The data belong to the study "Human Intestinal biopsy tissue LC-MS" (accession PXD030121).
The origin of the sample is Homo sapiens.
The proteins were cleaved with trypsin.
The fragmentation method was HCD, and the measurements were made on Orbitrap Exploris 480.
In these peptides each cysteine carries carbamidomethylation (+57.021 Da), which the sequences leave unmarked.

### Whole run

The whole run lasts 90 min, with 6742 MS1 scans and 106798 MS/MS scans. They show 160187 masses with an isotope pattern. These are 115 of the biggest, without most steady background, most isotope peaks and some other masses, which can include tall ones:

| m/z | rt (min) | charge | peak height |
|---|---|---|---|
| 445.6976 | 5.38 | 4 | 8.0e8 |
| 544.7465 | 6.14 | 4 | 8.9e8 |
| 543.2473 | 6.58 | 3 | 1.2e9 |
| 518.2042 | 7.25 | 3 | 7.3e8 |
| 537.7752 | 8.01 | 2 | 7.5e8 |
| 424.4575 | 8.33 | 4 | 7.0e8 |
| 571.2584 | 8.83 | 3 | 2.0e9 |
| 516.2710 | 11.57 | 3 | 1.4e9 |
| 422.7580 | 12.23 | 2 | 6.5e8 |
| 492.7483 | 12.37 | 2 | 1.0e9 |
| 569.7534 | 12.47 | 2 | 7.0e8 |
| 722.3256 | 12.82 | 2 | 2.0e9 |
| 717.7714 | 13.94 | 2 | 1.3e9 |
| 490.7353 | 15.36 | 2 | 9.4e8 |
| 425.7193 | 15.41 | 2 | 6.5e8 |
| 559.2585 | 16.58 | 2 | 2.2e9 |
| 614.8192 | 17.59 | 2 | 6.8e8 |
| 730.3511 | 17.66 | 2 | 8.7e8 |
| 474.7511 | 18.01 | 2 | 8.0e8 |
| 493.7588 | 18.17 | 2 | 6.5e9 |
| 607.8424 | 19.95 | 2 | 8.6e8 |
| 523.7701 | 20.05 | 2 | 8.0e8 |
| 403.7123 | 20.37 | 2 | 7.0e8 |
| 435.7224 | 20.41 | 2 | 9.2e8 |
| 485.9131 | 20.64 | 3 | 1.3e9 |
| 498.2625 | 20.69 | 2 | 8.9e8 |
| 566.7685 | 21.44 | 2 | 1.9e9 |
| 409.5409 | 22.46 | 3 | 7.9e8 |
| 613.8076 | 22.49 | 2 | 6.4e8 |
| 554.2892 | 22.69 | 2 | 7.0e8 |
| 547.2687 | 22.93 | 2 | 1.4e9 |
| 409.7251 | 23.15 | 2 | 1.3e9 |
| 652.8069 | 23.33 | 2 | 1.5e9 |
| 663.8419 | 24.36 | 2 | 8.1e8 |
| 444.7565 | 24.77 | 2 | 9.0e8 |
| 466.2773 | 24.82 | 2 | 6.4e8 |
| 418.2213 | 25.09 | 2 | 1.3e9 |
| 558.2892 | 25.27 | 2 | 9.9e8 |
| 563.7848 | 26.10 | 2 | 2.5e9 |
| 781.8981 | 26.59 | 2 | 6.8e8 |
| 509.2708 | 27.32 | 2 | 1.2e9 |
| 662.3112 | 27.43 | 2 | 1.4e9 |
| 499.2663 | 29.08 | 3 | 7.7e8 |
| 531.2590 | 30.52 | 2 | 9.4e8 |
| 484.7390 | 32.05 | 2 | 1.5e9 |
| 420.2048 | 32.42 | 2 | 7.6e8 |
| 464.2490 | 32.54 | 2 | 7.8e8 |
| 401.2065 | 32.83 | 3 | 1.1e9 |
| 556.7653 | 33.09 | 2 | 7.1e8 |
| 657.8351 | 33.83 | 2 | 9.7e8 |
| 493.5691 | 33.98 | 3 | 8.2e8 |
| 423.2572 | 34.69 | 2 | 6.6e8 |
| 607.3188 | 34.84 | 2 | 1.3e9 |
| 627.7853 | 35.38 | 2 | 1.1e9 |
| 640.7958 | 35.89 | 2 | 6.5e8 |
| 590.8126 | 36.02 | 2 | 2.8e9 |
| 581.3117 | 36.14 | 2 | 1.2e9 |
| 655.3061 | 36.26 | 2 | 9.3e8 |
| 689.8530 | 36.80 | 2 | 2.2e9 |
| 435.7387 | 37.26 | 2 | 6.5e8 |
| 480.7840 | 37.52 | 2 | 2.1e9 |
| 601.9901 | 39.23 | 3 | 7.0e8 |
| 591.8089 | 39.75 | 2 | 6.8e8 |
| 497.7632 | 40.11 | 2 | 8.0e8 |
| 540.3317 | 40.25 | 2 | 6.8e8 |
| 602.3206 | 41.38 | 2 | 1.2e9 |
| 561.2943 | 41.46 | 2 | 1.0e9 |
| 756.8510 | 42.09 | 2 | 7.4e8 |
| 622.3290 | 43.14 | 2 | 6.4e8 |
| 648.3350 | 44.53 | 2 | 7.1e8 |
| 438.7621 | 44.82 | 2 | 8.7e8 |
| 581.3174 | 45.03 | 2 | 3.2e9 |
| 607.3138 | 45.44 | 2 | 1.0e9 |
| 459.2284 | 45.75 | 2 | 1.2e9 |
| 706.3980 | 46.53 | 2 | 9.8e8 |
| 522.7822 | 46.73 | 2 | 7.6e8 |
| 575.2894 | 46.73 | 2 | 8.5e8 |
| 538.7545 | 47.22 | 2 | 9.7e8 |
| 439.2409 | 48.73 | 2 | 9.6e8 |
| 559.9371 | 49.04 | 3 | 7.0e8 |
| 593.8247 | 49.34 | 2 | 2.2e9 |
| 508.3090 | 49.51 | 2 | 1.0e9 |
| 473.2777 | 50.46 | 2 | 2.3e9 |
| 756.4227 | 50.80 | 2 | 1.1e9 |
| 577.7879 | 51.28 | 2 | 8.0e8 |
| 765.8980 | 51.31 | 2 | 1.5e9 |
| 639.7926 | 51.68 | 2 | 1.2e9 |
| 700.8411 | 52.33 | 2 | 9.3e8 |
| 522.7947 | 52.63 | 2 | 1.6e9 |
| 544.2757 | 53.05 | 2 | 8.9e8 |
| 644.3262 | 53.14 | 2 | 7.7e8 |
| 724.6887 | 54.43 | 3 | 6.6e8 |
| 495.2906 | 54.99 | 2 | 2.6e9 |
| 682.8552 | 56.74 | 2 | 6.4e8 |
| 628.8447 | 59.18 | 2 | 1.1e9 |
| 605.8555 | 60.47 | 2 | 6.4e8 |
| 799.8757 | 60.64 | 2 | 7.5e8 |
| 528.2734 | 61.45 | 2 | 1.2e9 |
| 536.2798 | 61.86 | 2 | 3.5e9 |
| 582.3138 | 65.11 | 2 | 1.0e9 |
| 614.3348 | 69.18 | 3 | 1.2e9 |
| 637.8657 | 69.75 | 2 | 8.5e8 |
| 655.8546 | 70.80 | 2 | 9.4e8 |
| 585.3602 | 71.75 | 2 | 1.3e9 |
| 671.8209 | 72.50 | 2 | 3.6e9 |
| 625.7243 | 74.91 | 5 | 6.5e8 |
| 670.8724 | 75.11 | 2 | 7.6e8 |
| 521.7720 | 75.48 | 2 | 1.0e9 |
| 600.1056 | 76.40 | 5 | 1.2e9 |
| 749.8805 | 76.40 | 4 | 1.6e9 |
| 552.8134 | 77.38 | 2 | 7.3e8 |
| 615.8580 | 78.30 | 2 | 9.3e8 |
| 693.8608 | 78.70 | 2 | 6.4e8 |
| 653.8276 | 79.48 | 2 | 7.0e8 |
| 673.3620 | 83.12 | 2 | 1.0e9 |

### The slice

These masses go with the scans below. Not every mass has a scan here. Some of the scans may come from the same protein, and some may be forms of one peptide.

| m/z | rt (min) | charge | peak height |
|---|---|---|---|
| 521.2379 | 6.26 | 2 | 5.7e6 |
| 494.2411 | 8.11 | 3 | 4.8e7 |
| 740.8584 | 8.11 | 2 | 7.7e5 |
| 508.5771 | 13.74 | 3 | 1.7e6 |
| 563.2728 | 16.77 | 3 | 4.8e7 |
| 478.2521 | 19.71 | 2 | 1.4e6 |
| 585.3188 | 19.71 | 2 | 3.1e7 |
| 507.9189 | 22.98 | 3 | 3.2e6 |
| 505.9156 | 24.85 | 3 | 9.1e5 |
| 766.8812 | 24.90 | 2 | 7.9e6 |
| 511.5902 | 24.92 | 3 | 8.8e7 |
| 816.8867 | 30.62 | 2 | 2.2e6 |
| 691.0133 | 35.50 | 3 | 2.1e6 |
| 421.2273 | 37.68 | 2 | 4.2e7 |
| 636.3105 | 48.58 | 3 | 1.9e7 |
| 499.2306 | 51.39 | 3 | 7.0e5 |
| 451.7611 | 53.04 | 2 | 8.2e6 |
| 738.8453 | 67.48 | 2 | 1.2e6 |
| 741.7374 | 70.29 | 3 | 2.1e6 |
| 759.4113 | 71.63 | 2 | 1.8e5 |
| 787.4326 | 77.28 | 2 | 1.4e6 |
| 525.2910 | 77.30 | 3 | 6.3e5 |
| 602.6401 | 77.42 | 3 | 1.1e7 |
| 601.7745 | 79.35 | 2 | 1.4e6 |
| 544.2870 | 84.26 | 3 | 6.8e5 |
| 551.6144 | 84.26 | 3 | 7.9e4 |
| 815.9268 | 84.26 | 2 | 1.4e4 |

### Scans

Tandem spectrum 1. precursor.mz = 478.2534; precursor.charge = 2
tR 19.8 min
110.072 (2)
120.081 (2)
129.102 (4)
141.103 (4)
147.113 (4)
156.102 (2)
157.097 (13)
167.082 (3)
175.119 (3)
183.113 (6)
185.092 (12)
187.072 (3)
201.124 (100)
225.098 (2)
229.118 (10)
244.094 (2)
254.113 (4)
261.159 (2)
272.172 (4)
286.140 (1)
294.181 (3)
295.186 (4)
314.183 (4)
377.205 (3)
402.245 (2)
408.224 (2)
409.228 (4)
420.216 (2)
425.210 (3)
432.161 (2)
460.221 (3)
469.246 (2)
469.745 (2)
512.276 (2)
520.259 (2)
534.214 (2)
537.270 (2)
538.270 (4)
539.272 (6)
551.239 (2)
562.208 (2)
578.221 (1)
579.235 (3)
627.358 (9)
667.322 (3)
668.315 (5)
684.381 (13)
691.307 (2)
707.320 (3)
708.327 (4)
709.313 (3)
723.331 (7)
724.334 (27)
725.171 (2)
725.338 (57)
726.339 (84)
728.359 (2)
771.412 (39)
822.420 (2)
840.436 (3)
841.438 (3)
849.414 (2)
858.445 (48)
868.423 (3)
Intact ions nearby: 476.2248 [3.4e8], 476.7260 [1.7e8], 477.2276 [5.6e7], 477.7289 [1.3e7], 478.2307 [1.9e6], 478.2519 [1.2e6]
Proposed sequence: PSSGPQNLR
Estimated confidence: 99%
Source protein: Collagen alpha-1(XIV) chain (COL14A1, Q05707)
Explained peaks:
* 858.445 = y8
* 771.412 = y7
* 684.381 = y6
* 157.097 = a2
* 185.092 = b2
* 627.358 = y5
* 314.183 = y5^2
* 254.113 = b3-H2O
* 175.119 = y1
* 841.438 = y8-H2O+i
* 840.436 = y8-H2O
* 167.082 = b2-H2O
* 377.205 = y7-H2O^2
* 402.245 = y3
* 469.246 = precursor-H2O^2

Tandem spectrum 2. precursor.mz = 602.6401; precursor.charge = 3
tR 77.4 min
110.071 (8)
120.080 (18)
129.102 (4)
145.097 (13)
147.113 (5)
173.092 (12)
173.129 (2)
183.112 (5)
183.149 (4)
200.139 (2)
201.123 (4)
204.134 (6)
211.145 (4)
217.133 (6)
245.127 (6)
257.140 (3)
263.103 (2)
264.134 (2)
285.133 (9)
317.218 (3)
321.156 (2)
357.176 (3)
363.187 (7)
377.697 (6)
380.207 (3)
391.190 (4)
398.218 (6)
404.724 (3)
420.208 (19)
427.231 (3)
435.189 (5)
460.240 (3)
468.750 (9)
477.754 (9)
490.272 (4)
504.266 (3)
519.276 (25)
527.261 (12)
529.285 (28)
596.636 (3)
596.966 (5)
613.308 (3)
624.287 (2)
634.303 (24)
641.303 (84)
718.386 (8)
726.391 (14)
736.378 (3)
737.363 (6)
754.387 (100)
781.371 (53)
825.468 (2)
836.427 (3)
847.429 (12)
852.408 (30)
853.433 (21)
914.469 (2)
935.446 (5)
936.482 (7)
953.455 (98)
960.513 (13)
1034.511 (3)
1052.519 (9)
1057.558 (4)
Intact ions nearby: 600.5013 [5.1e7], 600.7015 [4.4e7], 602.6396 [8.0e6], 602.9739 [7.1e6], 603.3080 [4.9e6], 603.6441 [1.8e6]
Proposed sequence: HFLENLVTAFDVGSEK
Estimated confidence: 99%
Source protein: Collagen alpha-1(XIV) chain (COL14A1, Q05707)
Explained peaks:
* 754.387 = b6
* 953.455 = y9
* 641.303 = b5
* 781.371 = y7
* 852.408 = y8
* 519.276 = y5
* 634.303 = y6
* 420.208 = y4
* 120.080 = immonium F
* 726.391 = a6
* 527.261 = b4
* 173.092 = y3-H2O^2
* 477.754 = b8^2
* 285.133 = b2
* 1052.519 = y10
* 468.750 = b8-H2O^2
* 110.071 = immonium H
* 363.187 = y3
* 377.697 = b6^2
* 398.218 = b3
* 737.363 = b6-NH3
* 596.966 = precursor-NH3^3
* 147.113 = y1
* 935.446 = y9-H2O
* 183.112 = int(VT-H2O)
* 435.189 = int(TAFD)
* 129.102 = y1-H2O
* 391.190 = y7^2
* 201.123 = int(VT)
* 257.140 = a2
* 596.636 = precursor-H2O^3
* 836.427 = b7-NH3
* 504.266 = b9-H2O^2
* 1034.511 = y10-H2O
* 427.231 = b7^2
* 380.207 = b3-H2O
* 613.308 = a5
* 736.378 = b6-H2O
* 357.176 = int(LEN)
* 263.103 = int(FD)
* 321.156 = b5^2
* 173.129 = int(VT-CO)
* 264.134 = b4^2

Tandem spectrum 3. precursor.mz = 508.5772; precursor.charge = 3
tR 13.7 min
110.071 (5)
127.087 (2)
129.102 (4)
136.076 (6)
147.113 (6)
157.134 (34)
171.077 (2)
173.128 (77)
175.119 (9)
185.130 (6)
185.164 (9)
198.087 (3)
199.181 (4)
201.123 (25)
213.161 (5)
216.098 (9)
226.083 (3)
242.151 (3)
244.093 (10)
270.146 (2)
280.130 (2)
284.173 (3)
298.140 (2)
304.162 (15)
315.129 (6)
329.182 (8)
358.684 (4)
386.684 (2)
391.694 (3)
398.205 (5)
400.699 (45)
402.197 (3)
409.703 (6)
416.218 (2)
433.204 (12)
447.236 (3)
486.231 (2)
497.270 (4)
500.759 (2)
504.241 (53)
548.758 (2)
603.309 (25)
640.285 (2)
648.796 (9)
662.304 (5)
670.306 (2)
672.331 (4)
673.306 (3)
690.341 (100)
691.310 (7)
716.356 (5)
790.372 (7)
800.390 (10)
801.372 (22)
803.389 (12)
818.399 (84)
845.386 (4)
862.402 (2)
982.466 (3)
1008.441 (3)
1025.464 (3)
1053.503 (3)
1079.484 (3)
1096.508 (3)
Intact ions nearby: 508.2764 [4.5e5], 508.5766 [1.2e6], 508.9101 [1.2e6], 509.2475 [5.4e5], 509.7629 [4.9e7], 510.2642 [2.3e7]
Proposed sequence: AINEAYK(carb)EDYHK
Estimated confidence: 90%
Source protein: Annexin A6 (ANXA6, P08133)
Explained peaks:
* 504.241 = y7-H2O^2
* 157.134 = a2
* 691.310 = y5
* 136.076 = immonium Y
* 185.130 = b2
* 147.113 = y1
* 315.129 = int(NEA)
* 110.071 = immonium H
* 662.304 = b6
* 845.386 = y6-NH3
* 129.102 = y1-H2O
* 673.306 = y5-H2O
* 1079.484 = y8-NH3
* 447.236 = y3
* 1096.508 = y8
* 284.173 = y2
* 1008.441 = y7-NH3
* 1025.464 = y7
* 862.402 = y6
* 548.758 = y8^2
* 670.306 = y10^2

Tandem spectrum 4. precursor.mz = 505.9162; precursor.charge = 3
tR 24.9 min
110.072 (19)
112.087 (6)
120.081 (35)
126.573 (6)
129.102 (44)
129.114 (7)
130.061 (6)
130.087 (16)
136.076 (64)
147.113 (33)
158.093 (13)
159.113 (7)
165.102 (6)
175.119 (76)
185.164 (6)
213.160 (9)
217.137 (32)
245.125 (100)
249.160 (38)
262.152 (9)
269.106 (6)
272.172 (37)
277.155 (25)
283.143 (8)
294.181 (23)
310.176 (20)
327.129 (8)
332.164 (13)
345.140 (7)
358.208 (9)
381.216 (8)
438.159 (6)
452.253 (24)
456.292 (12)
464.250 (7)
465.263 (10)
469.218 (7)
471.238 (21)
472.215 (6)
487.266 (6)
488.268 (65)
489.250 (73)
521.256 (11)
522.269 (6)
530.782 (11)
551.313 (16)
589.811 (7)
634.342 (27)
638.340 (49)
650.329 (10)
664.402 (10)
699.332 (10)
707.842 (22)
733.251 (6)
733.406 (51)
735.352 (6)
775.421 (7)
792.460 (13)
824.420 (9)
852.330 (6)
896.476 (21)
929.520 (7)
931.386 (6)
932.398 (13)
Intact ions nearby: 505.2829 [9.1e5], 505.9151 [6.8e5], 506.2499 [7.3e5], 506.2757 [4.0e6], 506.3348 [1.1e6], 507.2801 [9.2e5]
Proposed sequence: TNEQ(-nh3)MHQLVAAYK
Estimated confidence: 85%
Next best: something unlisted (15%)
Source protein: Annexin A6 (ANXA6, P08133)
Explained peaks:
* 136.076 = immonium Y
* 129.102 = y1-H2O
* 147.113 = y1
* 452.253 = y4
* 707.842 = y12^2
* 310.176 = y2
* 110.072 = immonium H
* 551.313 = y5
* 130.087 = y1-NH3
* 792.460 = y7
* 530.782 = y9^2
* 465.263 = y8^2
* 664.402 = y6
* 699.332 = y12-NH3^2
* 381.216 = y3
* 327.129 = b3-H2O
* 929.520 = y8
* 345.140 = b3
* 522.269 = y9-NH3^2
* 852.330 = b7
* 438.159 = b4-H2O

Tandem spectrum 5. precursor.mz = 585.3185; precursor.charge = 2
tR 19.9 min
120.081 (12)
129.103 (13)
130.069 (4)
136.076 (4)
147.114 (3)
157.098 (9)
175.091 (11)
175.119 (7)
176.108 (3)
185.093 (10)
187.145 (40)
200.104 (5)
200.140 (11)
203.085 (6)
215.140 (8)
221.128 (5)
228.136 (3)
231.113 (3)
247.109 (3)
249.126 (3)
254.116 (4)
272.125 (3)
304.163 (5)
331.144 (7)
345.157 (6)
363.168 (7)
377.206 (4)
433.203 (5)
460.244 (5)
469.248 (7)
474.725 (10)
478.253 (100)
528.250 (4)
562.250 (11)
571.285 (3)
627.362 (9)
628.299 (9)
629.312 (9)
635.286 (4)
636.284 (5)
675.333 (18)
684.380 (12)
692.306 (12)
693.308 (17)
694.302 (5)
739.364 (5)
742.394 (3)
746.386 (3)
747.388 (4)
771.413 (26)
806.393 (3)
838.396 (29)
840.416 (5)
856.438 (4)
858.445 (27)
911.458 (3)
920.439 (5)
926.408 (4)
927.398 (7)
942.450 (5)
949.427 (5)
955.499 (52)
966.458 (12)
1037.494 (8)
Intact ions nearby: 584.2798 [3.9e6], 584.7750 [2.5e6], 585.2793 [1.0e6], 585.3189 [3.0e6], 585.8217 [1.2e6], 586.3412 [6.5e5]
Relative to scan 1, this peptide measures about 214.13 Da heavier. The two peak together, so the shorter may have broken off the longer in the ion source. The peaks in common include that scan's y1, y5, y6, y7 and y8.
Proposed sequence: TLPSSGPQNLR
Estimated confidence: 99%
Source protein: Collagen alpha-1(XIV) chain (COL14A1, Q05707)
Explained peaks:
* 478.253 = y9^2
* 955.499 = y9
* 187.145 = a2
* 858.445 = y8
* 771.413 = y7
* 684.380 = y6
* 200.140 = int(NL-CO)
* 185.093 = int(PS)
* 157.098 = int(PS-CO)
* 627.362 = y5
* 215.140 = b2
* 469.248 = y9-H2O^2
* 175.119 = y1
* 377.206 = y7-H2O^2
* 254.116 = int(PSS-H2O)
* 228.136 = int(NL)
* 272.125 = int(PSS)

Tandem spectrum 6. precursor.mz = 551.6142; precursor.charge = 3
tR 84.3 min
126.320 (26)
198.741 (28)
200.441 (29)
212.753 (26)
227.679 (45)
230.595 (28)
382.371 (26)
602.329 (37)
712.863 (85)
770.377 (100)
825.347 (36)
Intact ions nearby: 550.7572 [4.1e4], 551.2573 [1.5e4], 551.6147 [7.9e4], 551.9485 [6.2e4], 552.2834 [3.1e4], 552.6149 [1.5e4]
Proposed sequence: IDMNLTDLLGELQR with a sodium ion in place of a proton (+21.982 Da) (unlocalised)
Estimated confidence: 40%
Next best: something unlisted (60%)
Source protein: Protein transport protein Sec23B (SEC23B, Q15437) (or a close relative), if the peptide is right
Explained peaks:
* 770.377 = y13^2
* 712.863 = y12^2
* 602.329 = y5
* 825.347 = b7

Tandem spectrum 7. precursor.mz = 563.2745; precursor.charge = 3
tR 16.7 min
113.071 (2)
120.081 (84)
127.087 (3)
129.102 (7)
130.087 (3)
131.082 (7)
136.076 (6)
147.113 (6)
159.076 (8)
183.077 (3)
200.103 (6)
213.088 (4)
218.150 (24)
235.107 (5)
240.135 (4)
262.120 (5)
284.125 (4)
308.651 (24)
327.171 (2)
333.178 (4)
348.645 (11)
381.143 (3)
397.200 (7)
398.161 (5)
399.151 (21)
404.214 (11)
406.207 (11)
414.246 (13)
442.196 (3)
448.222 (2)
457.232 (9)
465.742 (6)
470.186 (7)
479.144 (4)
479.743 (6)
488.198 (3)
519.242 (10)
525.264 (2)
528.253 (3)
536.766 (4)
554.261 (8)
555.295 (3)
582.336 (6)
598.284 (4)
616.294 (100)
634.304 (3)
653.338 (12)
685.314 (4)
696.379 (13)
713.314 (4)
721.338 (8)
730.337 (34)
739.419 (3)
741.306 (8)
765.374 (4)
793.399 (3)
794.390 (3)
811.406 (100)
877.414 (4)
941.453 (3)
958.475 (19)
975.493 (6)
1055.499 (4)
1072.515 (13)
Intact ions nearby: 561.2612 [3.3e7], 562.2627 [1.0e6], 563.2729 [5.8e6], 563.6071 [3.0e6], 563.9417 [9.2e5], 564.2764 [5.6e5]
Proposed sequence: GTVRPANDFNPDADAK
Estimated confidence: 99%
Source protein: Annexin A6 (ANXA6, P08133)
Explained peaks:
* 811.406 = b8
* 616.294 = y6
* 120.081 = immonium F
* 730.337 = y7
* 308.651 = y6^2
* 218.150 = y2
* 399.151 = int(PDAD)
* 958.475 = b9
* 696.379 = b7
* 1072.515 = b10
* 414.246 = b4
* 404.214 = y4
* 406.207 = b8^2
* 519.242 = y5
* 159.076 = b2
* 397.200 = b8-H2O^2
* 131.082 = a2
* 470.186 = int(PDADA)
* 129.102 = y1-H2O
* 582.336 = b6
* 479.743 = b9^2
* 147.113 = y1
* 262.120 = int(FN)
* 598.284 = y6-H2O
* 877.414 = y8
* 333.178 = y3
* 765.374 = y14^2
* 1055.499 = b10-NH3
* 713.314 = y7-NH3
* 536.766 = b10^2
* 213.088 = int(PD)
* 284.125 = int(PDA)
* 240.135 = b3-H2O
* 528.253 = b10-NH3^2
* 793.399 = b8-H2O
* 130.087 = y1-NH3
* 941.453 = b9-NH3

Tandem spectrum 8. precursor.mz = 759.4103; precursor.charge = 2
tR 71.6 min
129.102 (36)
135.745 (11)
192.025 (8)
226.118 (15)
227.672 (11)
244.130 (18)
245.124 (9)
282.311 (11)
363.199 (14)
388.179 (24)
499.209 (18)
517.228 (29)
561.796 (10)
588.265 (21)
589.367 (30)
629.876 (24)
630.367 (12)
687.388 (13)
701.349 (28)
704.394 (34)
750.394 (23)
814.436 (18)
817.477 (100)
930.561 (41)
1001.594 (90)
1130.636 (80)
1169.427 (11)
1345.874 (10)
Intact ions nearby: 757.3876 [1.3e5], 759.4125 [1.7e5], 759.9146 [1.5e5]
Proposed sequence: GSDKEAILDIITSR
Estimated confidence: 99%
Source protein: Annexin A6 (ANXA6, P08133)
Explained peaks:
* 817.477 = y7
* 1001.594 = y9
* 1130.636 = y10
* 930.561 = y8
* 704.394 = y6
* 589.367 = y5
* 517.228 = b5
* 701.349 = b7
* 629.876 = y11^2
* 388.179 = b4
* 750.394 = precursor-H2O^2
* 588.265 = b6
* 814.436 = b8
* 499.209 = b5-H2O
* 244.130 = int(DK)
* 363.199 = y3
* 687.388 = y12^2
* 245.124 = y2-NH3

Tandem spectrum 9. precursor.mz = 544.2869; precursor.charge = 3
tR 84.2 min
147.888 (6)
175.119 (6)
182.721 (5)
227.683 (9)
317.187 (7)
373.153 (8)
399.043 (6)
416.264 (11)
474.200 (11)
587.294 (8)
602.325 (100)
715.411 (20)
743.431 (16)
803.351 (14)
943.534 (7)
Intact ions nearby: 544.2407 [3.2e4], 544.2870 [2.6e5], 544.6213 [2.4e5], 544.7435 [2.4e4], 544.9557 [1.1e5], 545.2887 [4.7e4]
Proposed sequence: IDMNLTDLLGELQR
Estimated confidence: 99%
Source protein: Protein transport protein Sec23B (SEC23B, Q15437) (or a close relative)
Explained peaks:
* 602.325 = y5
* 715.411 = y6
* 803.351 = b7
* 474.200 = b4
* 416.264 = y3
* 587.294 = b5
* 943.534 = y8
* 175.119 = y1

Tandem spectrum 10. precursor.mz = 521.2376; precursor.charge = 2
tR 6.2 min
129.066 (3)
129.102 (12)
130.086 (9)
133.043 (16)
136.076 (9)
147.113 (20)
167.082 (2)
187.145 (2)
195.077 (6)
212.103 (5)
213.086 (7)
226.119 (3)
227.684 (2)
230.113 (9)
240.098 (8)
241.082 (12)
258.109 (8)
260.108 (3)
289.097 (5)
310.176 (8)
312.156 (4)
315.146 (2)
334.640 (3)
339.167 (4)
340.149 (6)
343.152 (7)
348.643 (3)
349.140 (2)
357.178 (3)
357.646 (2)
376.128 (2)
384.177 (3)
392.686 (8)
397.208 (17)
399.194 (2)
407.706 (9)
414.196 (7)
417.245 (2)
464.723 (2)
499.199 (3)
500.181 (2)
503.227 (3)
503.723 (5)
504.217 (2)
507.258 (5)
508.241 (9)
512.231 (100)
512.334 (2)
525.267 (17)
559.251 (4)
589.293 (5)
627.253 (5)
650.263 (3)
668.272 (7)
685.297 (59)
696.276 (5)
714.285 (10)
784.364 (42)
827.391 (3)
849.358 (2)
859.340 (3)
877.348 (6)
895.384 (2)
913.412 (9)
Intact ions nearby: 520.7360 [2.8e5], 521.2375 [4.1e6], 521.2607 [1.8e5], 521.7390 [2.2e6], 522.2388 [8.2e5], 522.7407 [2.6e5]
Proposed sequence: QEVCQSYK
Estimated confidence: 99%
Source protein: Annexin A6 (ANXA6, P08133)
Explained peaks:
* 512.231 = precursor-H2O^2
* 685.297 = y5
* 784.364 = y6
* 147.113 = y1
* 397.208 = y3
* 525.267 = y4
* 133.043 = immonium C(cam)
* 241.082 = b2-NH3
* 129.102 = y1-H2O
* 714.285 = b6-H2O
* 230.113 = a2
* 136.076 = immonium Y
* 508.241 = y4-NH3
* 130.086 = y1-NH3
* 913.412 = y7
* 240.098 = b2-H2O
* 310.176 = y2
* 392.686 = y6^2
* 258.109 = b2
* 343.152 = y5^2
* 668.272 = y5-NH3
* 877.348 = b7-H2O
* 340.149 = b3-NH3
* 289.097 = int(CQ)
* 507.258 = y4-H2O
* 627.253 = b5-H2O
* 339.167 = b3-H2O
* 384.177 = y6-NH3^2
* 357.178 = b3
* 260.108 = int(VC)
* 334.640 = y5-NH3^2
* 499.199 = b4-H2O
* 376.128 = int(CQS)
* 500.181 = b4-NH3

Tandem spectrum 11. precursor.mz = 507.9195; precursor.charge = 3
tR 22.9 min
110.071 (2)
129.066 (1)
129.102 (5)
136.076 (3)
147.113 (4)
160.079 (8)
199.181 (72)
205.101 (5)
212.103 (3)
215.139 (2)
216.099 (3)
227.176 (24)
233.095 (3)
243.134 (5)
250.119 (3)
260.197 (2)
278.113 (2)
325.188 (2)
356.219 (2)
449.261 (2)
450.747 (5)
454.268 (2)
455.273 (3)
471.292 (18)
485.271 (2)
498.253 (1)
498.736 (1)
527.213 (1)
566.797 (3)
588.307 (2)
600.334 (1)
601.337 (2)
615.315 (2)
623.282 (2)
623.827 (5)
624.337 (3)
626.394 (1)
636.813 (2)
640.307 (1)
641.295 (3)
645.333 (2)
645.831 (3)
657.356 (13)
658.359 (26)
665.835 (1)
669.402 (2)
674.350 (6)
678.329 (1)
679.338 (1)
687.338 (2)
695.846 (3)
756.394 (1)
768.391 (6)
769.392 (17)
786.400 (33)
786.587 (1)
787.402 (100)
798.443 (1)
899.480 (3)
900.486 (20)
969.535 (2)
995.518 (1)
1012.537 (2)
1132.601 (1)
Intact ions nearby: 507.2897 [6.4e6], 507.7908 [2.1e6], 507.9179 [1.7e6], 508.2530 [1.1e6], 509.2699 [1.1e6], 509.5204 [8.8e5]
Proposed sequence: MTNYDVEHTIK(carb)K
Estimated confidence: 40%
Next best: something unlisted (60%)
Source protein: Annexin A6 (ANXA6, P08133), if the peptide is right
Explained peaks:
* 205.101 = a2
* 129.102 = y1-H2O
* 147.113 = y1
* 233.095 = b2
* 136.076 = immonium Y
* 695.846 = y11^2
* 645.831 = y10^2+i
* 645.333 = y10^2
* 687.338 = y11-NH3^2
* 636.813 = y10-NH3^2
* 110.071 = immonium H
* 1012.537 = y8
* 588.307 = y9^2
* 669.402 = y5
* 449.261 = y7^2
* 798.443 = y6
* 498.253 = y8-NH3^2
* 995.518 = y8-NH3

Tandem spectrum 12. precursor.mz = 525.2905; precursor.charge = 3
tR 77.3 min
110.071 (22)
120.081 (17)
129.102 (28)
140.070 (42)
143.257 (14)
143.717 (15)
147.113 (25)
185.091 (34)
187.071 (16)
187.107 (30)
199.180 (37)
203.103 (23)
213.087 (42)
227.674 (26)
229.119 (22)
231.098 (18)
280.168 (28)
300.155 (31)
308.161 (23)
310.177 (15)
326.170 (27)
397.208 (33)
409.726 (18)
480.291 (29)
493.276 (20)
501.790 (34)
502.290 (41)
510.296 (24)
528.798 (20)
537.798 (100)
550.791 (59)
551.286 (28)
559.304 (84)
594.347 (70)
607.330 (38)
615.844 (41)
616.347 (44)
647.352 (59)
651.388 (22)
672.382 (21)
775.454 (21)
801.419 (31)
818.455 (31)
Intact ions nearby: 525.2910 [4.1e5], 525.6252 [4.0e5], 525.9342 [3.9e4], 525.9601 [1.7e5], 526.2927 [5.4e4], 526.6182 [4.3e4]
Proposed sequence: ETLLDAIK(carb)HISYK
Estimated confidence: 90%
Source protein: Collagen alpha-1(XIV) chain (COL14A1, Q05707)
Explained peaks:
* 559.304 = y9^2
* 550.791 = y9-NH3^2
* 647.352 = y5
* 616.347 = y10^2+i
* 213.087 = b2-H2O
* 615.844 = y10^2
* 502.290 = y8^2+i
* 607.330 = y10-NH3^2
* 501.790 = y8^2
* 397.208 = y3
* 300.155 = int(LDA)
* 801.419 = y6-NH3
* 818.455 = y6
* 129.102 = y1-H2O
* 326.170 = b3-H2O
* 147.113 = y1
* 510.296 = y4
* 203.103 = a2
* 229.119 = int(LD)
* 110.071 = immonium H
* 672.382 = y11^2
* 493.276 = y8-NH3^2
* 409.726 = y6^2
* 231.098 = b2
* 187.071 = int(DA)
* 310.177 = y2

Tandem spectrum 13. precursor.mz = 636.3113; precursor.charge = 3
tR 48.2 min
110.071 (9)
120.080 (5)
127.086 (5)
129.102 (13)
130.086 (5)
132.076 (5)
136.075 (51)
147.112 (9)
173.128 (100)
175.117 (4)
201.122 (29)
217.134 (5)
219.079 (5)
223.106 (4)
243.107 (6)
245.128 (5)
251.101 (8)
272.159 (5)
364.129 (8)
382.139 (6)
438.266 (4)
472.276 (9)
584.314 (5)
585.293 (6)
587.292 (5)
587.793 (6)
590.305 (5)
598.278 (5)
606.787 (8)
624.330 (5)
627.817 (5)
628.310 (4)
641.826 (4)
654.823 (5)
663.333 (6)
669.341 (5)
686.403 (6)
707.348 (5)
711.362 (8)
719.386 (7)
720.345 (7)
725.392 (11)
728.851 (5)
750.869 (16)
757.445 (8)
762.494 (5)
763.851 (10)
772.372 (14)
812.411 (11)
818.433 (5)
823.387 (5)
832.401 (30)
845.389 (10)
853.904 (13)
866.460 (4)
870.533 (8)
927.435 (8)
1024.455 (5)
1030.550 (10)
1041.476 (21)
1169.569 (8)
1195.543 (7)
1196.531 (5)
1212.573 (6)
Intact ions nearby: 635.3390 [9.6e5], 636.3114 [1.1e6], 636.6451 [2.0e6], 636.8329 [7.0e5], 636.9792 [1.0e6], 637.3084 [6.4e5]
Proposed sequence: SLYSMIK(carb)NDTSGEYKK
Estimated confidence: 90%
Source protein: Annexin A6 (ANXA6, P08133)
Explained peaks:
* 173.128 = a2
* 136.075 = immonium Y
* 201.122 = b2
* 1041.476 = y9
* 772.372 = y13^2
* 129.102 = y1-H2O
* 853.904 = y14^2
* 812.411 = y7
* 845.389 = y14-NH3^2
* 763.851 = y13-NH3^2
* 147.112 = y1
* 711.362 = y6
* 364.129 = int(YSM-H2O)
* 606.787 = y10^2
* 251.101 = int(YS)
* 927.435 = y8
* 1195.543 = y10-NH3
* 720.345 = y12-NH3^2
* 663.333 = y11^2
* 382.139 = int(YSM)
* 1212.573 = y10
* 728.851 = y12^2
* 624.330 = y5
* 1024.455 = y9-NH3
* 217.134 = int(MI-CO)
* 219.079 = int(SM)
* 598.278 = y10-NH3^2
* 654.823 = y11-NH3^2
* 245.128 = int(MI)
* 130.086 = y1-NH3
* 223.106 = int(YS-CO)
* 438.266 = y3

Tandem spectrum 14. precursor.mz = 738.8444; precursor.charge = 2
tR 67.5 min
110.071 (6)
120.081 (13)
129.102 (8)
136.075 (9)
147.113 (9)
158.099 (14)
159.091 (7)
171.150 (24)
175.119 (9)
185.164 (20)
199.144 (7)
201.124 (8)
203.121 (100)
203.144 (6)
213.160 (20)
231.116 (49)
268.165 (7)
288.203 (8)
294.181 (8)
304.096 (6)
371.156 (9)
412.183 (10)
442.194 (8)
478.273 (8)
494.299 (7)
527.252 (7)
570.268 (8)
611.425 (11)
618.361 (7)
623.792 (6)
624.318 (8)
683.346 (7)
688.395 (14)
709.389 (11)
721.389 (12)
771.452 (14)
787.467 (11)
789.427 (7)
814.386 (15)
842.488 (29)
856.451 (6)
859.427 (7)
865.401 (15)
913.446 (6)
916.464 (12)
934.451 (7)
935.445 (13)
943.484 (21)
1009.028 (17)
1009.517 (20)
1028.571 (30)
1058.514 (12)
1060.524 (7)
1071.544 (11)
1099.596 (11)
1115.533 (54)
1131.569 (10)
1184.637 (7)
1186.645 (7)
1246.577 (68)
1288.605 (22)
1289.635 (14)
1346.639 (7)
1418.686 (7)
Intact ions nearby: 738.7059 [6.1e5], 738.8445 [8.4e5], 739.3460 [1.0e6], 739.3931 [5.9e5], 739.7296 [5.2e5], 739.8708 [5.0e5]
Proposed sequence: MVMGDSFNTSLFK
Estimated confidence: 99%
Source protein: Protein transport protein Sec23B (SEC23B, Q15437) (or a close relative)
Explained peaks:
* 203.121 = a2
* 1246.577 = y11
* 1115.533 = y10
* 231.116 = b2
* 943.484 = y8
* 120.081 = immonium F
* 1058.514 = y9
* 709.389 = y6
* 147.113 = y1
* 129.102 = y1-H2O
* 294.181 = y2
* 494.299 = y4
* 856.451 = y7
* 623.792 = y11^2
* 304.096 = int(MGD)

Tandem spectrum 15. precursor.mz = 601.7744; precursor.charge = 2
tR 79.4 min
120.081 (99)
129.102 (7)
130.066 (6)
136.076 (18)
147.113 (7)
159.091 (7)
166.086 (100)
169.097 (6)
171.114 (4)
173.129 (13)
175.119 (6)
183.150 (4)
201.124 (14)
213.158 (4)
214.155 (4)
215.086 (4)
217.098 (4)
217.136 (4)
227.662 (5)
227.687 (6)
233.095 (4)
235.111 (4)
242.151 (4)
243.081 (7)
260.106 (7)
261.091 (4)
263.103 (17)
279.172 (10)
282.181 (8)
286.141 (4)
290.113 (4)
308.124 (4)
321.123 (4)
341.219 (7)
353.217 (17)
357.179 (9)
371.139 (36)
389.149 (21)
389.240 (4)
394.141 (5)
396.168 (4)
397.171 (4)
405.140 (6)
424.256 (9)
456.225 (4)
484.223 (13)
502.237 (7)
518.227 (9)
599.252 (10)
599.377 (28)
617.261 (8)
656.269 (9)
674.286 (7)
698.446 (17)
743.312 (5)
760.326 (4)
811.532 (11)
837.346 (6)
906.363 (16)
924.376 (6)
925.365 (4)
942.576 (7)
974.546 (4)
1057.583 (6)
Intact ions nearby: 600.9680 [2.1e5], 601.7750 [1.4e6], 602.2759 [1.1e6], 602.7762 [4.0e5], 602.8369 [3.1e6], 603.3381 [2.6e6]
Proposed sequence: EMQLDGYSIF
Estimated confidence: 99%
Source protein: Collagen alpha-1(XIV) chain (COL14A1, Q05707)
Explained peaks:
* 166.086 = y1
* 120.081 = immonium F
* 371.139 = b3-H2O
* 389.149 = b3
* 136.076 = immonium Y
* 906.363 = b8-H2O
* 201.124 = int(SI)
* 173.129 = int(SI-CO)
* 484.223 = b4-H2O
* 599.252 = b5-H2O
* 279.172 = y2
* 656.269 = b6-H2O
* 357.179 = int(QLD)
* 617.261 = b5
* 243.081 = b2-H2O
* 674.286 = b6
* 260.106 = int(MQ)
* 502.237 = b4
* 924.376 = b8
* 837.346 = b7
* 214.155 = int(QL-CO)
* 290.113 = int(GYS-H2O)
* 261.091 = b2
* 308.124 = int(GYS)
* 233.095 = a2
* 242.151 = int(QL)
* 286.141 = int(LDG)

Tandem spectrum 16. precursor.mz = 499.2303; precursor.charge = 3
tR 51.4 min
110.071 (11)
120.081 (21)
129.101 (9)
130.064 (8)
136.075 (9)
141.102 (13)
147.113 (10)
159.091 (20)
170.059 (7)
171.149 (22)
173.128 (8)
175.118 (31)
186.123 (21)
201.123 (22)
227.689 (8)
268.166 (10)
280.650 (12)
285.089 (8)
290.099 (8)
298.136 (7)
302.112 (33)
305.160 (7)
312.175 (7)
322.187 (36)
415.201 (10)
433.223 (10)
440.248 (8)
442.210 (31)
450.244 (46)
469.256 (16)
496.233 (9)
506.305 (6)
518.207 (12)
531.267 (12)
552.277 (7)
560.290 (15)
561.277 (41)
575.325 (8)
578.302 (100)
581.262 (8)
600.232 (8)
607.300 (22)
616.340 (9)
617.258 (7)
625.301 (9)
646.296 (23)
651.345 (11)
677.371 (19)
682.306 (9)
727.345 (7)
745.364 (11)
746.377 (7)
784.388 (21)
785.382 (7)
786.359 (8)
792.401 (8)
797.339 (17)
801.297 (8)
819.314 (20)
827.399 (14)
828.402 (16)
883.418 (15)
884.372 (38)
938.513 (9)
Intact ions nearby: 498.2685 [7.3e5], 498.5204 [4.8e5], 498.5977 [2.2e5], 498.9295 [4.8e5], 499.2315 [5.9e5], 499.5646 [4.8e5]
Proposed sequence: WDISDSDVQQFR
Estimated confidence: 99%
Source protein: Collagen alpha-1(XIV) chain (COL14A1, Q05707)
Explained peaks:
* 578.302 = y4
* 450.244 = y3
* 561.277 = y4-NH3
* 322.187 = y2
* 302.112 = b2
* 175.118 = y1
* 646.296 = y11-H2O^2
* 201.123 = int(IS)
* 120.081 = immonium F
* 159.091 = immonium W
* 819.314 = b7
* 677.371 = y5
* 560.290 = y4-H2O
* 433.223 = y3-NH3
* 415.201 = b3
* 290.099 = int(SDS)
* 801.297 = b7-H2O
* 173.128 = int(IS-CO)
* 792.401 = y6
* 617.258 = b5
* 305.160 = y2-NH3

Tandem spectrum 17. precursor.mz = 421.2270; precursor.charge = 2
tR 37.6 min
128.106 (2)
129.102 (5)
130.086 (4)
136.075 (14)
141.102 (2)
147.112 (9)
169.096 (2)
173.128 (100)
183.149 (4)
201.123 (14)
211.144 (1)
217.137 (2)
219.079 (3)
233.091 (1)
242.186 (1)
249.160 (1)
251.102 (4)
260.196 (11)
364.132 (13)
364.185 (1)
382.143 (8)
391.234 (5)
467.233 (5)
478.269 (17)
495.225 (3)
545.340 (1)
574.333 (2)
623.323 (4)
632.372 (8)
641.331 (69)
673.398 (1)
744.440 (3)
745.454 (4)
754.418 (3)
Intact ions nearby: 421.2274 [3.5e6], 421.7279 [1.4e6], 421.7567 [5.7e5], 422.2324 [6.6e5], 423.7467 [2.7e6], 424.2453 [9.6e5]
Proposed sequence: SLYSMIK
Estimated confidence: 99%
Source protein: Annexin A6 (ANXA6, P08133) (or a close relative)
Explained peaks:
* 173.128 = a2
* 641.331 = y5
* 478.269 = y4
* 201.123 = b2
* 136.075 = immonium Y
* 364.132 = int(YSM-H2O)
* 260.196 = y2
* 147.112 = y1
* 382.143 = int(YSM)
* 391.234 = y3
* 129.102 = y1-H2O
* 623.323 = y5-H2O
* 251.102 = int(YS)
* 130.086 = y1-NH3
* 754.418 = y6
* 219.079 = int(SM)
* 495.225 = int(LYSM)
* 364.185 = b3
* 242.186 = y2-H2O
* 233.091 = int(YS-H2O)

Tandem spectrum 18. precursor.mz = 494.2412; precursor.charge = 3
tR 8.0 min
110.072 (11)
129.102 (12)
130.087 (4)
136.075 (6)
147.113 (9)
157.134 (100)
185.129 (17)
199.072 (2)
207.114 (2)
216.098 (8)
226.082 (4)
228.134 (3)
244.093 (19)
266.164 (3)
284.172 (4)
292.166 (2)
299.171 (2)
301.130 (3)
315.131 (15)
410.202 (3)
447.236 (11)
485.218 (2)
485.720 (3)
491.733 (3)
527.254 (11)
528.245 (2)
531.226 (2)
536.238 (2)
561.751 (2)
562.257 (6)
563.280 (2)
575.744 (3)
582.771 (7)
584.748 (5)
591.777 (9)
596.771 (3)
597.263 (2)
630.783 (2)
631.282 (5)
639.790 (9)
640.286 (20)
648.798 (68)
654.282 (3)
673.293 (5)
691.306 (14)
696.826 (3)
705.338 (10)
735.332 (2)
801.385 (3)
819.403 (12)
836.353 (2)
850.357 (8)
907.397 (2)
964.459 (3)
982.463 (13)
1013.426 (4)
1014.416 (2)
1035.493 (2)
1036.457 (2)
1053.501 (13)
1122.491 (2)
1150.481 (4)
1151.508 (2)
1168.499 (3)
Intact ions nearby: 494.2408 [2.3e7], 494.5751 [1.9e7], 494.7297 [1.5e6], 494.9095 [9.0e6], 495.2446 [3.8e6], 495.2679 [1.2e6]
Relative to scan 3, this peptide measures about 43.01 Da lighter. Shared peaks include that scan's b2, y1, y2, y3 and y5. Shifted by that mass, divided by the ion's charge: that scan's y6 to 819.403, y7 to 982.463, y8 to 1053.501, y8^2 to 527.254, y10^2 to 648.798.
Proposed sequence: AINEAYKEDYHK
Estimated confidence: 99%
Source protein: Annexin A6 (ANXA6, P08133)
Explained peaks:
* 157.134 = a2
* 648.798 = y10^2
* 640.286 = y10-NH3^2
* 244.093 = int(NE)
* 185.129 = b2
* 315.131 = int(NEA)
* 691.306 = y5
* 1053.501 = y8
* 982.463 = y7
* 819.403 = y6
* 129.102 = y1-H2O
* 527.254 = y8^2
* 447.236 = y3
* 110.072 = immonium H
* 705.338 = y11^2
* 147.113 = y1
* 639.790 = y10-H2O^2
* 591.777 = y9^2
* 216.098 = int(NE-CO)
* 582.771 = y9-H2O^2
* 562.257 = y4
* 136.075 = immonium Y
* 673.293 = y5-H2O
* 226.082 = int(NE-H2O)
* 284.172 = y2
* 130.087 = y1-NH3
* 301.130 = int(YH)
* 410.202 = y6^2
* 491.733 = y7^2
* 696.826 = y11-NH3^2
* 964.459 = y7-H2O
* 228.134 = int(IN)
* 266.164 = y2-H2O
* 801.385 = y6-H2O
* 1035.493 = y8-H2O
* 536.238 = int(YKED)
* 299.171 = b3
* 292.166 = int(YK)

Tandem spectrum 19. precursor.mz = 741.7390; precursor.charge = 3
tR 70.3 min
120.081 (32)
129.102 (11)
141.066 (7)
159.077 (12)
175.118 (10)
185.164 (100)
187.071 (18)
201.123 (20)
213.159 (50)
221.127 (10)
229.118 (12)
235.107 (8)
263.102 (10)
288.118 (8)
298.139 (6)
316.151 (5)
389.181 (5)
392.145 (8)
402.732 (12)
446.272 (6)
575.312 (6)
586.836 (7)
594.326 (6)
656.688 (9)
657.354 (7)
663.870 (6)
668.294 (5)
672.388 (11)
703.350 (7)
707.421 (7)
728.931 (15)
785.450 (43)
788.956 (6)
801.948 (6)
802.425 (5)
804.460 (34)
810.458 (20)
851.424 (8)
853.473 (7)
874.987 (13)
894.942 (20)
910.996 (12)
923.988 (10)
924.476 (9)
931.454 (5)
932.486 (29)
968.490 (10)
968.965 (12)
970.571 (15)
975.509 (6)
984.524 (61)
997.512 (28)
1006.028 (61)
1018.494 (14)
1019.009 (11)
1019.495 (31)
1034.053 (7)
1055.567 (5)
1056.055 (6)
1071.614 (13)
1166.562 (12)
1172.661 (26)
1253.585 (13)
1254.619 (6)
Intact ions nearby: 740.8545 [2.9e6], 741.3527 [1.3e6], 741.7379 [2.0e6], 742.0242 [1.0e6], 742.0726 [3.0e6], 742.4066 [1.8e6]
Proposed sequence: LVFDEYLK(carb)TTGKPIEASIR
Estimated confidence: 90%
Source protein: Annexin A6 (ANXA6, P08133)
Explained peaks:
* 185.164 = a2
* 1006.028 = y17^2
* 213.159 = b2
* 785.450 = y7
* 120.081 = immonium F
* 932.486 = y16^2
* 997.512 = y17-NH3^2
* 1172.661 = y11
* 810.458 = y14^2
* 201.123 = int(SI)
* 728.931 = y13^2
* 970.571 = y9
* 874.987 = y15^2
* 1071.614 = y10
* 159.077 = int(TG)
* 672.388 = y12^2
* 968.490 = b17^2
* 923.988 = y16-NH3^2
* 175.118 = y1
* 263.102 = int(FD)
* 392.145 = int(FDE)
* 235.107 = int(FD-CO)
* 288.118 = int(EAS)
* 586.836 = y11^2
* 141.066 = int(TG-H2O)
* 663.870 = y12-NH3^2
* 446.272 = y4
* 575.312 = y5
* 801.948 = y14-NH3^2
* 1055.567 = y18^2

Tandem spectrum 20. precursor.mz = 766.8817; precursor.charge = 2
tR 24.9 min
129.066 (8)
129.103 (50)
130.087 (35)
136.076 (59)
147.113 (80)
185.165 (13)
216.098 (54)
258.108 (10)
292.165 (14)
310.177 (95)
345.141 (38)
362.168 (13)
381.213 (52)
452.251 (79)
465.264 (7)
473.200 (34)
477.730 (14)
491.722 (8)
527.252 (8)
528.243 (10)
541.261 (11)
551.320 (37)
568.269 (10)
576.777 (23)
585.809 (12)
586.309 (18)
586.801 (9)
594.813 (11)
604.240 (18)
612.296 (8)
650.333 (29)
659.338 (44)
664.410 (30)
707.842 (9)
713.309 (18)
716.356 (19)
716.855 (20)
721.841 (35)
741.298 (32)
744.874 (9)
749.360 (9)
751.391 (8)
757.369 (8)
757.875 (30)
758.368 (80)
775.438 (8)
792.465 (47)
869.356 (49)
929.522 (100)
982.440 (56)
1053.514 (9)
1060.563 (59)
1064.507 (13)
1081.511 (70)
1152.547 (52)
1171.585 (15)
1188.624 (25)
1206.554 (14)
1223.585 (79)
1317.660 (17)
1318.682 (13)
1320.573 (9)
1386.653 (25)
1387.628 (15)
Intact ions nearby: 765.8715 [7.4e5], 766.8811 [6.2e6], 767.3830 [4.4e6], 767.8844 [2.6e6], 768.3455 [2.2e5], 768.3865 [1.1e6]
Relative to scan 4, this peptide measures about 17.02 Da heavier. Shared peaks include that scan's y1, y2, y3, y4, y5, y7, y8 and y8^2. Shifted by that mass, divided by the ion's charge: scan 4's b7 to 869.356, y12^2 to 716.356.
Proposed sequence: TNEQMHQLVAAYK
Estimated confidence: 99%
Source protein: Annexin A6 (ANXA6, P08133)
Explained peaks:
* 929.522 = y8
* 310.177 = y2
* 758.368 = precursor-NH3^2
* 147.113 = y1
* 452.251 = y4
* 1223.585 = b11
* 1081.511 = b9
* 136.076 = immonium Y
* 1060.563 = y9
* 982.440 = b8
* 216.098 = b2
* 1152.547 = b10
* 381.213 = y3
* 129.103 = y1-H2O
* 869.356 = b7
* 792.465 = y7
* 659.338 = y11^2
* 345.141 = b3
* 551.320 = y5
* 130.087 = y1-NH3
* 473.200 = b4
* 741.298 = b6
* 757.875 = precursor-H2O^2
* 650.333 = y11-H2O^2
* 1386.653 = b12
* 1188.624 = y10
* 576.777 = b10^2
* 716.855 = y12^2+i
* 716.356 = y12^2
* 713.309 = a6
* 604.240 = b5
* 1317.660 = y11
* 1171.585 = y10-NH3
* 1206.554 = b11-NH3
* 292.165 = y2-H2O
* 541.261 = b9^2
* 594.813 = y10^2
* 568.269 = b10-NH3^2
* 258.108 = int(EQ)
* 707.842 = y12-NH3^2
* 1053.514 = a9
* 612.296 = b11^2
* 775.438 = y7-NH3
* 491.722 = b8^2
* 465.264 = y8^2

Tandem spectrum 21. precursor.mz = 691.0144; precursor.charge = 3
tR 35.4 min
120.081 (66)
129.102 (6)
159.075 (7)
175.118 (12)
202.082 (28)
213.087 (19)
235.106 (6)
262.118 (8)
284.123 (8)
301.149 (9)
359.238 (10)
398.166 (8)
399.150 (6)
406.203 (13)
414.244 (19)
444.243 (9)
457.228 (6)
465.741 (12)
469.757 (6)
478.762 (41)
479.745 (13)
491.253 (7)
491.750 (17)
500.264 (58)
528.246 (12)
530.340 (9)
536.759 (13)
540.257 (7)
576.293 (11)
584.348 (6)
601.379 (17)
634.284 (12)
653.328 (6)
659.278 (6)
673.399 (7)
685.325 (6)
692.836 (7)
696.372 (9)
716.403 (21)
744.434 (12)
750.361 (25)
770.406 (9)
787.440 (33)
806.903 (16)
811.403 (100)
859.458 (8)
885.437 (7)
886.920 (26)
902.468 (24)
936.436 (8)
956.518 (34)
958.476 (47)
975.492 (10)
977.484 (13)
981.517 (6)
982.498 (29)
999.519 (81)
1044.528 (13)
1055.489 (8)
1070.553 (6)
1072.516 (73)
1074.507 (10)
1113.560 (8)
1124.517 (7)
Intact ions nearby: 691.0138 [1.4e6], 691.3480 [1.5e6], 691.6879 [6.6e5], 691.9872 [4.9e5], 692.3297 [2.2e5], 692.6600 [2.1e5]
Compared with scan 7, this peptide measures about 383.22 Da heavier. Shared peaks include that scan's b4, b7, b8, b8^2, b9, b9^2, b10 and b10^2. Moved by the same mass: scan 7's y1 to 530.340 (y4 here), y2 to 601.379 (y5 here), y3 to 716.403 (y6 here), y4 to 787.440 (y7 here), y5 to 902.468 (y8 here).
Proposed sequence: GTVRPANDFNPDADAK(carb)ALR
Estimated confidence: 90%
Source protein: Annexin A6 (ANXA6, P08133)
Explained peaks:
* 811.403 = b8
* 999.519 = y9
* 1072.516 = b10
* 120.081 = immonium F
* 500.264 = y9^2
* 958.476 = b9
* 787.440 = y7
* 982.498 = y9-NH3
* 902.468 = y8
* 716.403 = y6
* 414.244 = b4
* 213.087 = int(PD)
* 491.750 = y9-NH3^2
* 601.379 = y5
* 479.745 = b9^2
* 406.203 = b8^2
* 536.759 = b10^2
* 634.284 = b12-NH3^2
* 528.246 = b10-NH3^2
* 175.118 = y1
* 359.238 = y3
* 530.340 = y4
* 696.372 = b7
* 770.406 = y7-NH3
* 1113.560 = y10
* 284.123 = int(PDA)
* 262.118 = int(FN)
* 1055.489 = b10-NH3
* 398.166 = int(PAND)
* 159.075 = b2
* 491.253 = y9-H2O^2
* 885.437 = y8-NH3
* 399.150 = int(PDAD)
* 981.517 = y9-H2O
* 584.348 = y5-NH3
* 659.278 = int(PANDFN)

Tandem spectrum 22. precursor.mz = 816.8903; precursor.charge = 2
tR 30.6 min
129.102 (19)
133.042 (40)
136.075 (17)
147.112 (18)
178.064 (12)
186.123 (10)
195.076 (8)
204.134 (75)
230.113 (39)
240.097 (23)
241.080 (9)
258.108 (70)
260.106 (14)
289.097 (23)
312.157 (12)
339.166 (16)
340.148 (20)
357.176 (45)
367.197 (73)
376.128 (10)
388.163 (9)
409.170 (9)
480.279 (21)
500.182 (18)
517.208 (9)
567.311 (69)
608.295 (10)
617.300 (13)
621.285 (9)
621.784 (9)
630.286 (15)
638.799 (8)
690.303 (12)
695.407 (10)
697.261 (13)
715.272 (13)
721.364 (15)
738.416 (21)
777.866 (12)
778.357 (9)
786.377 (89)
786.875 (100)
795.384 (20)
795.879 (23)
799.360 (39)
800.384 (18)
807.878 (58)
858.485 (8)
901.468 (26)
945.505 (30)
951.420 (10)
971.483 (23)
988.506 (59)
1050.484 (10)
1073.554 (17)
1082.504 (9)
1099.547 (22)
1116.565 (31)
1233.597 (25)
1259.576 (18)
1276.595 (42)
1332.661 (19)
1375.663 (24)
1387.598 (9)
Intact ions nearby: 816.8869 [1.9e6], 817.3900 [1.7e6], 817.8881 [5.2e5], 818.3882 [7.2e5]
Against scan 10, this peptide measures about 591.31 Da heavier. Shared peaks include that scan's b2, b3 and y1. Moved by the same mass, divided by the ion's charge: scan 10's y2 to 901.468 (y7 here), y3 to 988.506 (y8 here), y4 to 1116.565 (y9 here), y5 to 1276.595 (y10 here), y5^2 to 638.799 (y10^2 here).
Proposed sequence: QEVCQSYK(carb)SLYGK
Estimated confidence: 90%
Source protein: Annexin A6 (ANXA6, P08133)
Explained peaks:
* 204.134 = y2
* 367.197 = y3
* 258.108 = b2
* 567.311 = y5
* 988.506 = y8
* 807.878 = precursor-H2O^2
* 357.176 = b3
* 1276.595 = y10
* 133.042 = immonium C(cam)
* 230.113 = a2
* 1116.565 = y9
* 901.468 = y7
* 1375.663 = y11
* 240.097 = b2-H2O
* 971.483 = y8-NH3
* 289.097 = int(CQ)
* 1099.547 = y9-NH3
* 480.279 = y4
* 738.416 = y6
* 340.148 = b3-NH3
* 129.102 = y1-H2O
* 500.182 = b4-NH3
* 1259.576 = y10-NH3
* 147.112 = y1
* 136.075 = immonium Y
* 339.166 = b3-H2O
* 630.286 = y10-NH3^2
* 260.106 = int(VC)
* 715.272 = b6-NH3
* 376.128 = int(CQS)
* 186.123 = y2-H2O
* 241.080 = b2-NH3
* 388.163 = int(VCQ)
* 517.208 = b4
* 638.799 = y10^2

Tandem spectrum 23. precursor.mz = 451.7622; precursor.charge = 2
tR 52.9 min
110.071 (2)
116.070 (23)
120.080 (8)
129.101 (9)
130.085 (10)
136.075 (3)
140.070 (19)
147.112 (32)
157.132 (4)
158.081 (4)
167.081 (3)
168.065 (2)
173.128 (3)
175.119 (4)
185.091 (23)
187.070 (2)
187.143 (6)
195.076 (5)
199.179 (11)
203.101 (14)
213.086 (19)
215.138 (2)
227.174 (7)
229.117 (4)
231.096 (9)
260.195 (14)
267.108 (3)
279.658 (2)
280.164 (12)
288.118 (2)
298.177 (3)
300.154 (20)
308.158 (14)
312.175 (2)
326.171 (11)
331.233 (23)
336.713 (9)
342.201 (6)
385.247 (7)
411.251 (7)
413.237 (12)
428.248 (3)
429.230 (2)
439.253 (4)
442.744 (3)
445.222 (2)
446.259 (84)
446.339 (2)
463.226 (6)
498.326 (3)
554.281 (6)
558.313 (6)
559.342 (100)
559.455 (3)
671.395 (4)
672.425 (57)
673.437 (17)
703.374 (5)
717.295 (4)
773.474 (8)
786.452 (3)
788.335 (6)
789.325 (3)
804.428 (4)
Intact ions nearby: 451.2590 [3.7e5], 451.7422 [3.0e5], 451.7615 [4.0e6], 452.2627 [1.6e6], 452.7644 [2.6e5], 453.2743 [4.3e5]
Relative to scan 12, this peptide measures about 671.34 Da lighter. The peaks in common include that scan's b2 and y1. Shifted by that mass, divided by the ion's charge: scan 12's y11^2 to 336.713 (y6^2 here).
Proposed sequence: ETLLDAIK
Estimated confidence: 99%
Source protein: Collagen alpha-1(XIV) chain (COL14A1, Q05707)
Explained peaks:
* 559.342 = y5
* 446.259 = y4
* 672.425 = y6
* 147.112 = y1
* 331.233 = y3
* 300.154 = int(LDA)
* 213.086 = b2-H2O
* 203.101 = a2
* 260.195 = y2
* 413.237 = int(LLDA)
* 326.171 = b3-H2O
* 199.179 = int(LL-CO)
* 130.085 = y1-NH3
* 336.713 = y6^2
* 231.096 = b2
* 129.101 = y1-H2O
* 773.474 = y7
* 227.174 = int(LL)
* 187.143 = int(TL-CO)
* 342.201 = int(LLD)
* 554.281 = b5-H2O
* 439.253 = b4-H2O
* 229.117 = int(LD)
* 428.248 = y4-H2O
* 429.230 = y4-NH3
* 187.070 = int(DA)
* 215.138 = int(TL)

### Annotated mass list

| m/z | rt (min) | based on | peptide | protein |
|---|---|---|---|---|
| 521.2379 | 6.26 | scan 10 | QEVCQSYK | ANXA6 |
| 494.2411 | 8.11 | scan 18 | AINEAYKEDYHK | ANXA6 |
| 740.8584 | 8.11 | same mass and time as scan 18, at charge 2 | AINEAYKEDYHK | ANXA6 |
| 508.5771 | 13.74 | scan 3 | AINEAYK(carb)EDYHK | ANXA6 |
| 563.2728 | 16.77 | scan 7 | GTVRPANDFNPDADAK | ANXA6 |
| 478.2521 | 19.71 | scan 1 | PSSGPQNLR | COL14A1 |
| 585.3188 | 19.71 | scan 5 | TLPSSGPQNLR | COL14A1 |
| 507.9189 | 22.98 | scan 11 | MTNYDVEHTIK(carb)K (only a guess) | ANXA6, if the peptide is right |
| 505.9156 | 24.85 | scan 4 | TNEQ(-nh3)MHQLVAAYK | ANXA6 |
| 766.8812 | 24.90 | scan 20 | TNEQMHQLVAAYK | ANXA6 |
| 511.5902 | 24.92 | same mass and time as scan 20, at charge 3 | TNEQMHQLVAAYK | ANXA6 |
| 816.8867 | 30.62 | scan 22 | QEVCQSYK(carb)SLYGK | ANXA6 |
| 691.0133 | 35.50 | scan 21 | GTVRPANDFNPDADAK(carb)ALR | ANXA6 |
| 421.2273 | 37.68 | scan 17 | SLYSMIK | ANXA6 (or a close relative) |
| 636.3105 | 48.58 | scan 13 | SLYSMIK(carb)NDTSGEYKK | ANXA6 |
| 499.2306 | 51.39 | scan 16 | WDISDSDVQQFR | COL14A1 |
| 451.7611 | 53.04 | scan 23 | ETLLDAIK | COL14A1 |
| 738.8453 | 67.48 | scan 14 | MVMGDSFNTSLFK | SEC23B (or a close relative) |
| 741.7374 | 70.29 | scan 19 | LVFDEYLK(carb)TTGKPIEASIR | ANXA6 |
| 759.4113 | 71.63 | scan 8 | GSDKEAILDIITSR | ANXA6 |
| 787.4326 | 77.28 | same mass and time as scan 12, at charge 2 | ETLLDAIK(carb)HISYK | COL14A1 |
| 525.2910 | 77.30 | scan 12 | ETLLDAIK(carb)HISYK | COL14A1 |
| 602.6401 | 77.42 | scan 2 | HFLENLVTAFDVGSEK | COL14A1 |
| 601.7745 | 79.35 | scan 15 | EMQLDGYSIF | COL14A1 |
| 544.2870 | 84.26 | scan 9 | IDMNLTDLLGELQR | SEC23B (or a close relative) |
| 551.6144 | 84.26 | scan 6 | IDMNLTDLLGELQR + a sodium ion in place of a proton (+21.982 Da) (site open) (only a guess) | SEC23B (or a close relative), if the peptide is right |
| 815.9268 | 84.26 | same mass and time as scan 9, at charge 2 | IDMNLTDLLGELQR | SEC23B (or a close relative) |

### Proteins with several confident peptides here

- Scans 1, 2, 5, 12, 15, 16 and 23: 7 peptides of Collagen alpha-1(XIV) chain (COL14A1, Q05707). These scans cover residues 179-194, 755-766, 826-836, 1094-1106 and 1156-1165 of its 1796 residues.
- Scans 3, 4, 7, 8, 10, 13, 17, 18, 19, 20, 21 and 22: 10 peptides of Annexin A6 (ANXA6, P08133). These scans cover residues 37-50, 56-68, 123-135, 213-231, 300-315, 355-373 and 472-483 of its 673 residues. 1 of the peptides could also come from a close relative. Scan 11 may belong here too.
- Scans 9 and 14: 2 peptides of Protein transport protein Sec23B (SEC23B, Q15437). These scans cover residues 238-251 and 373-385 of its 767 residues. Each could also come from a close relative. Scan 6 may belong here too.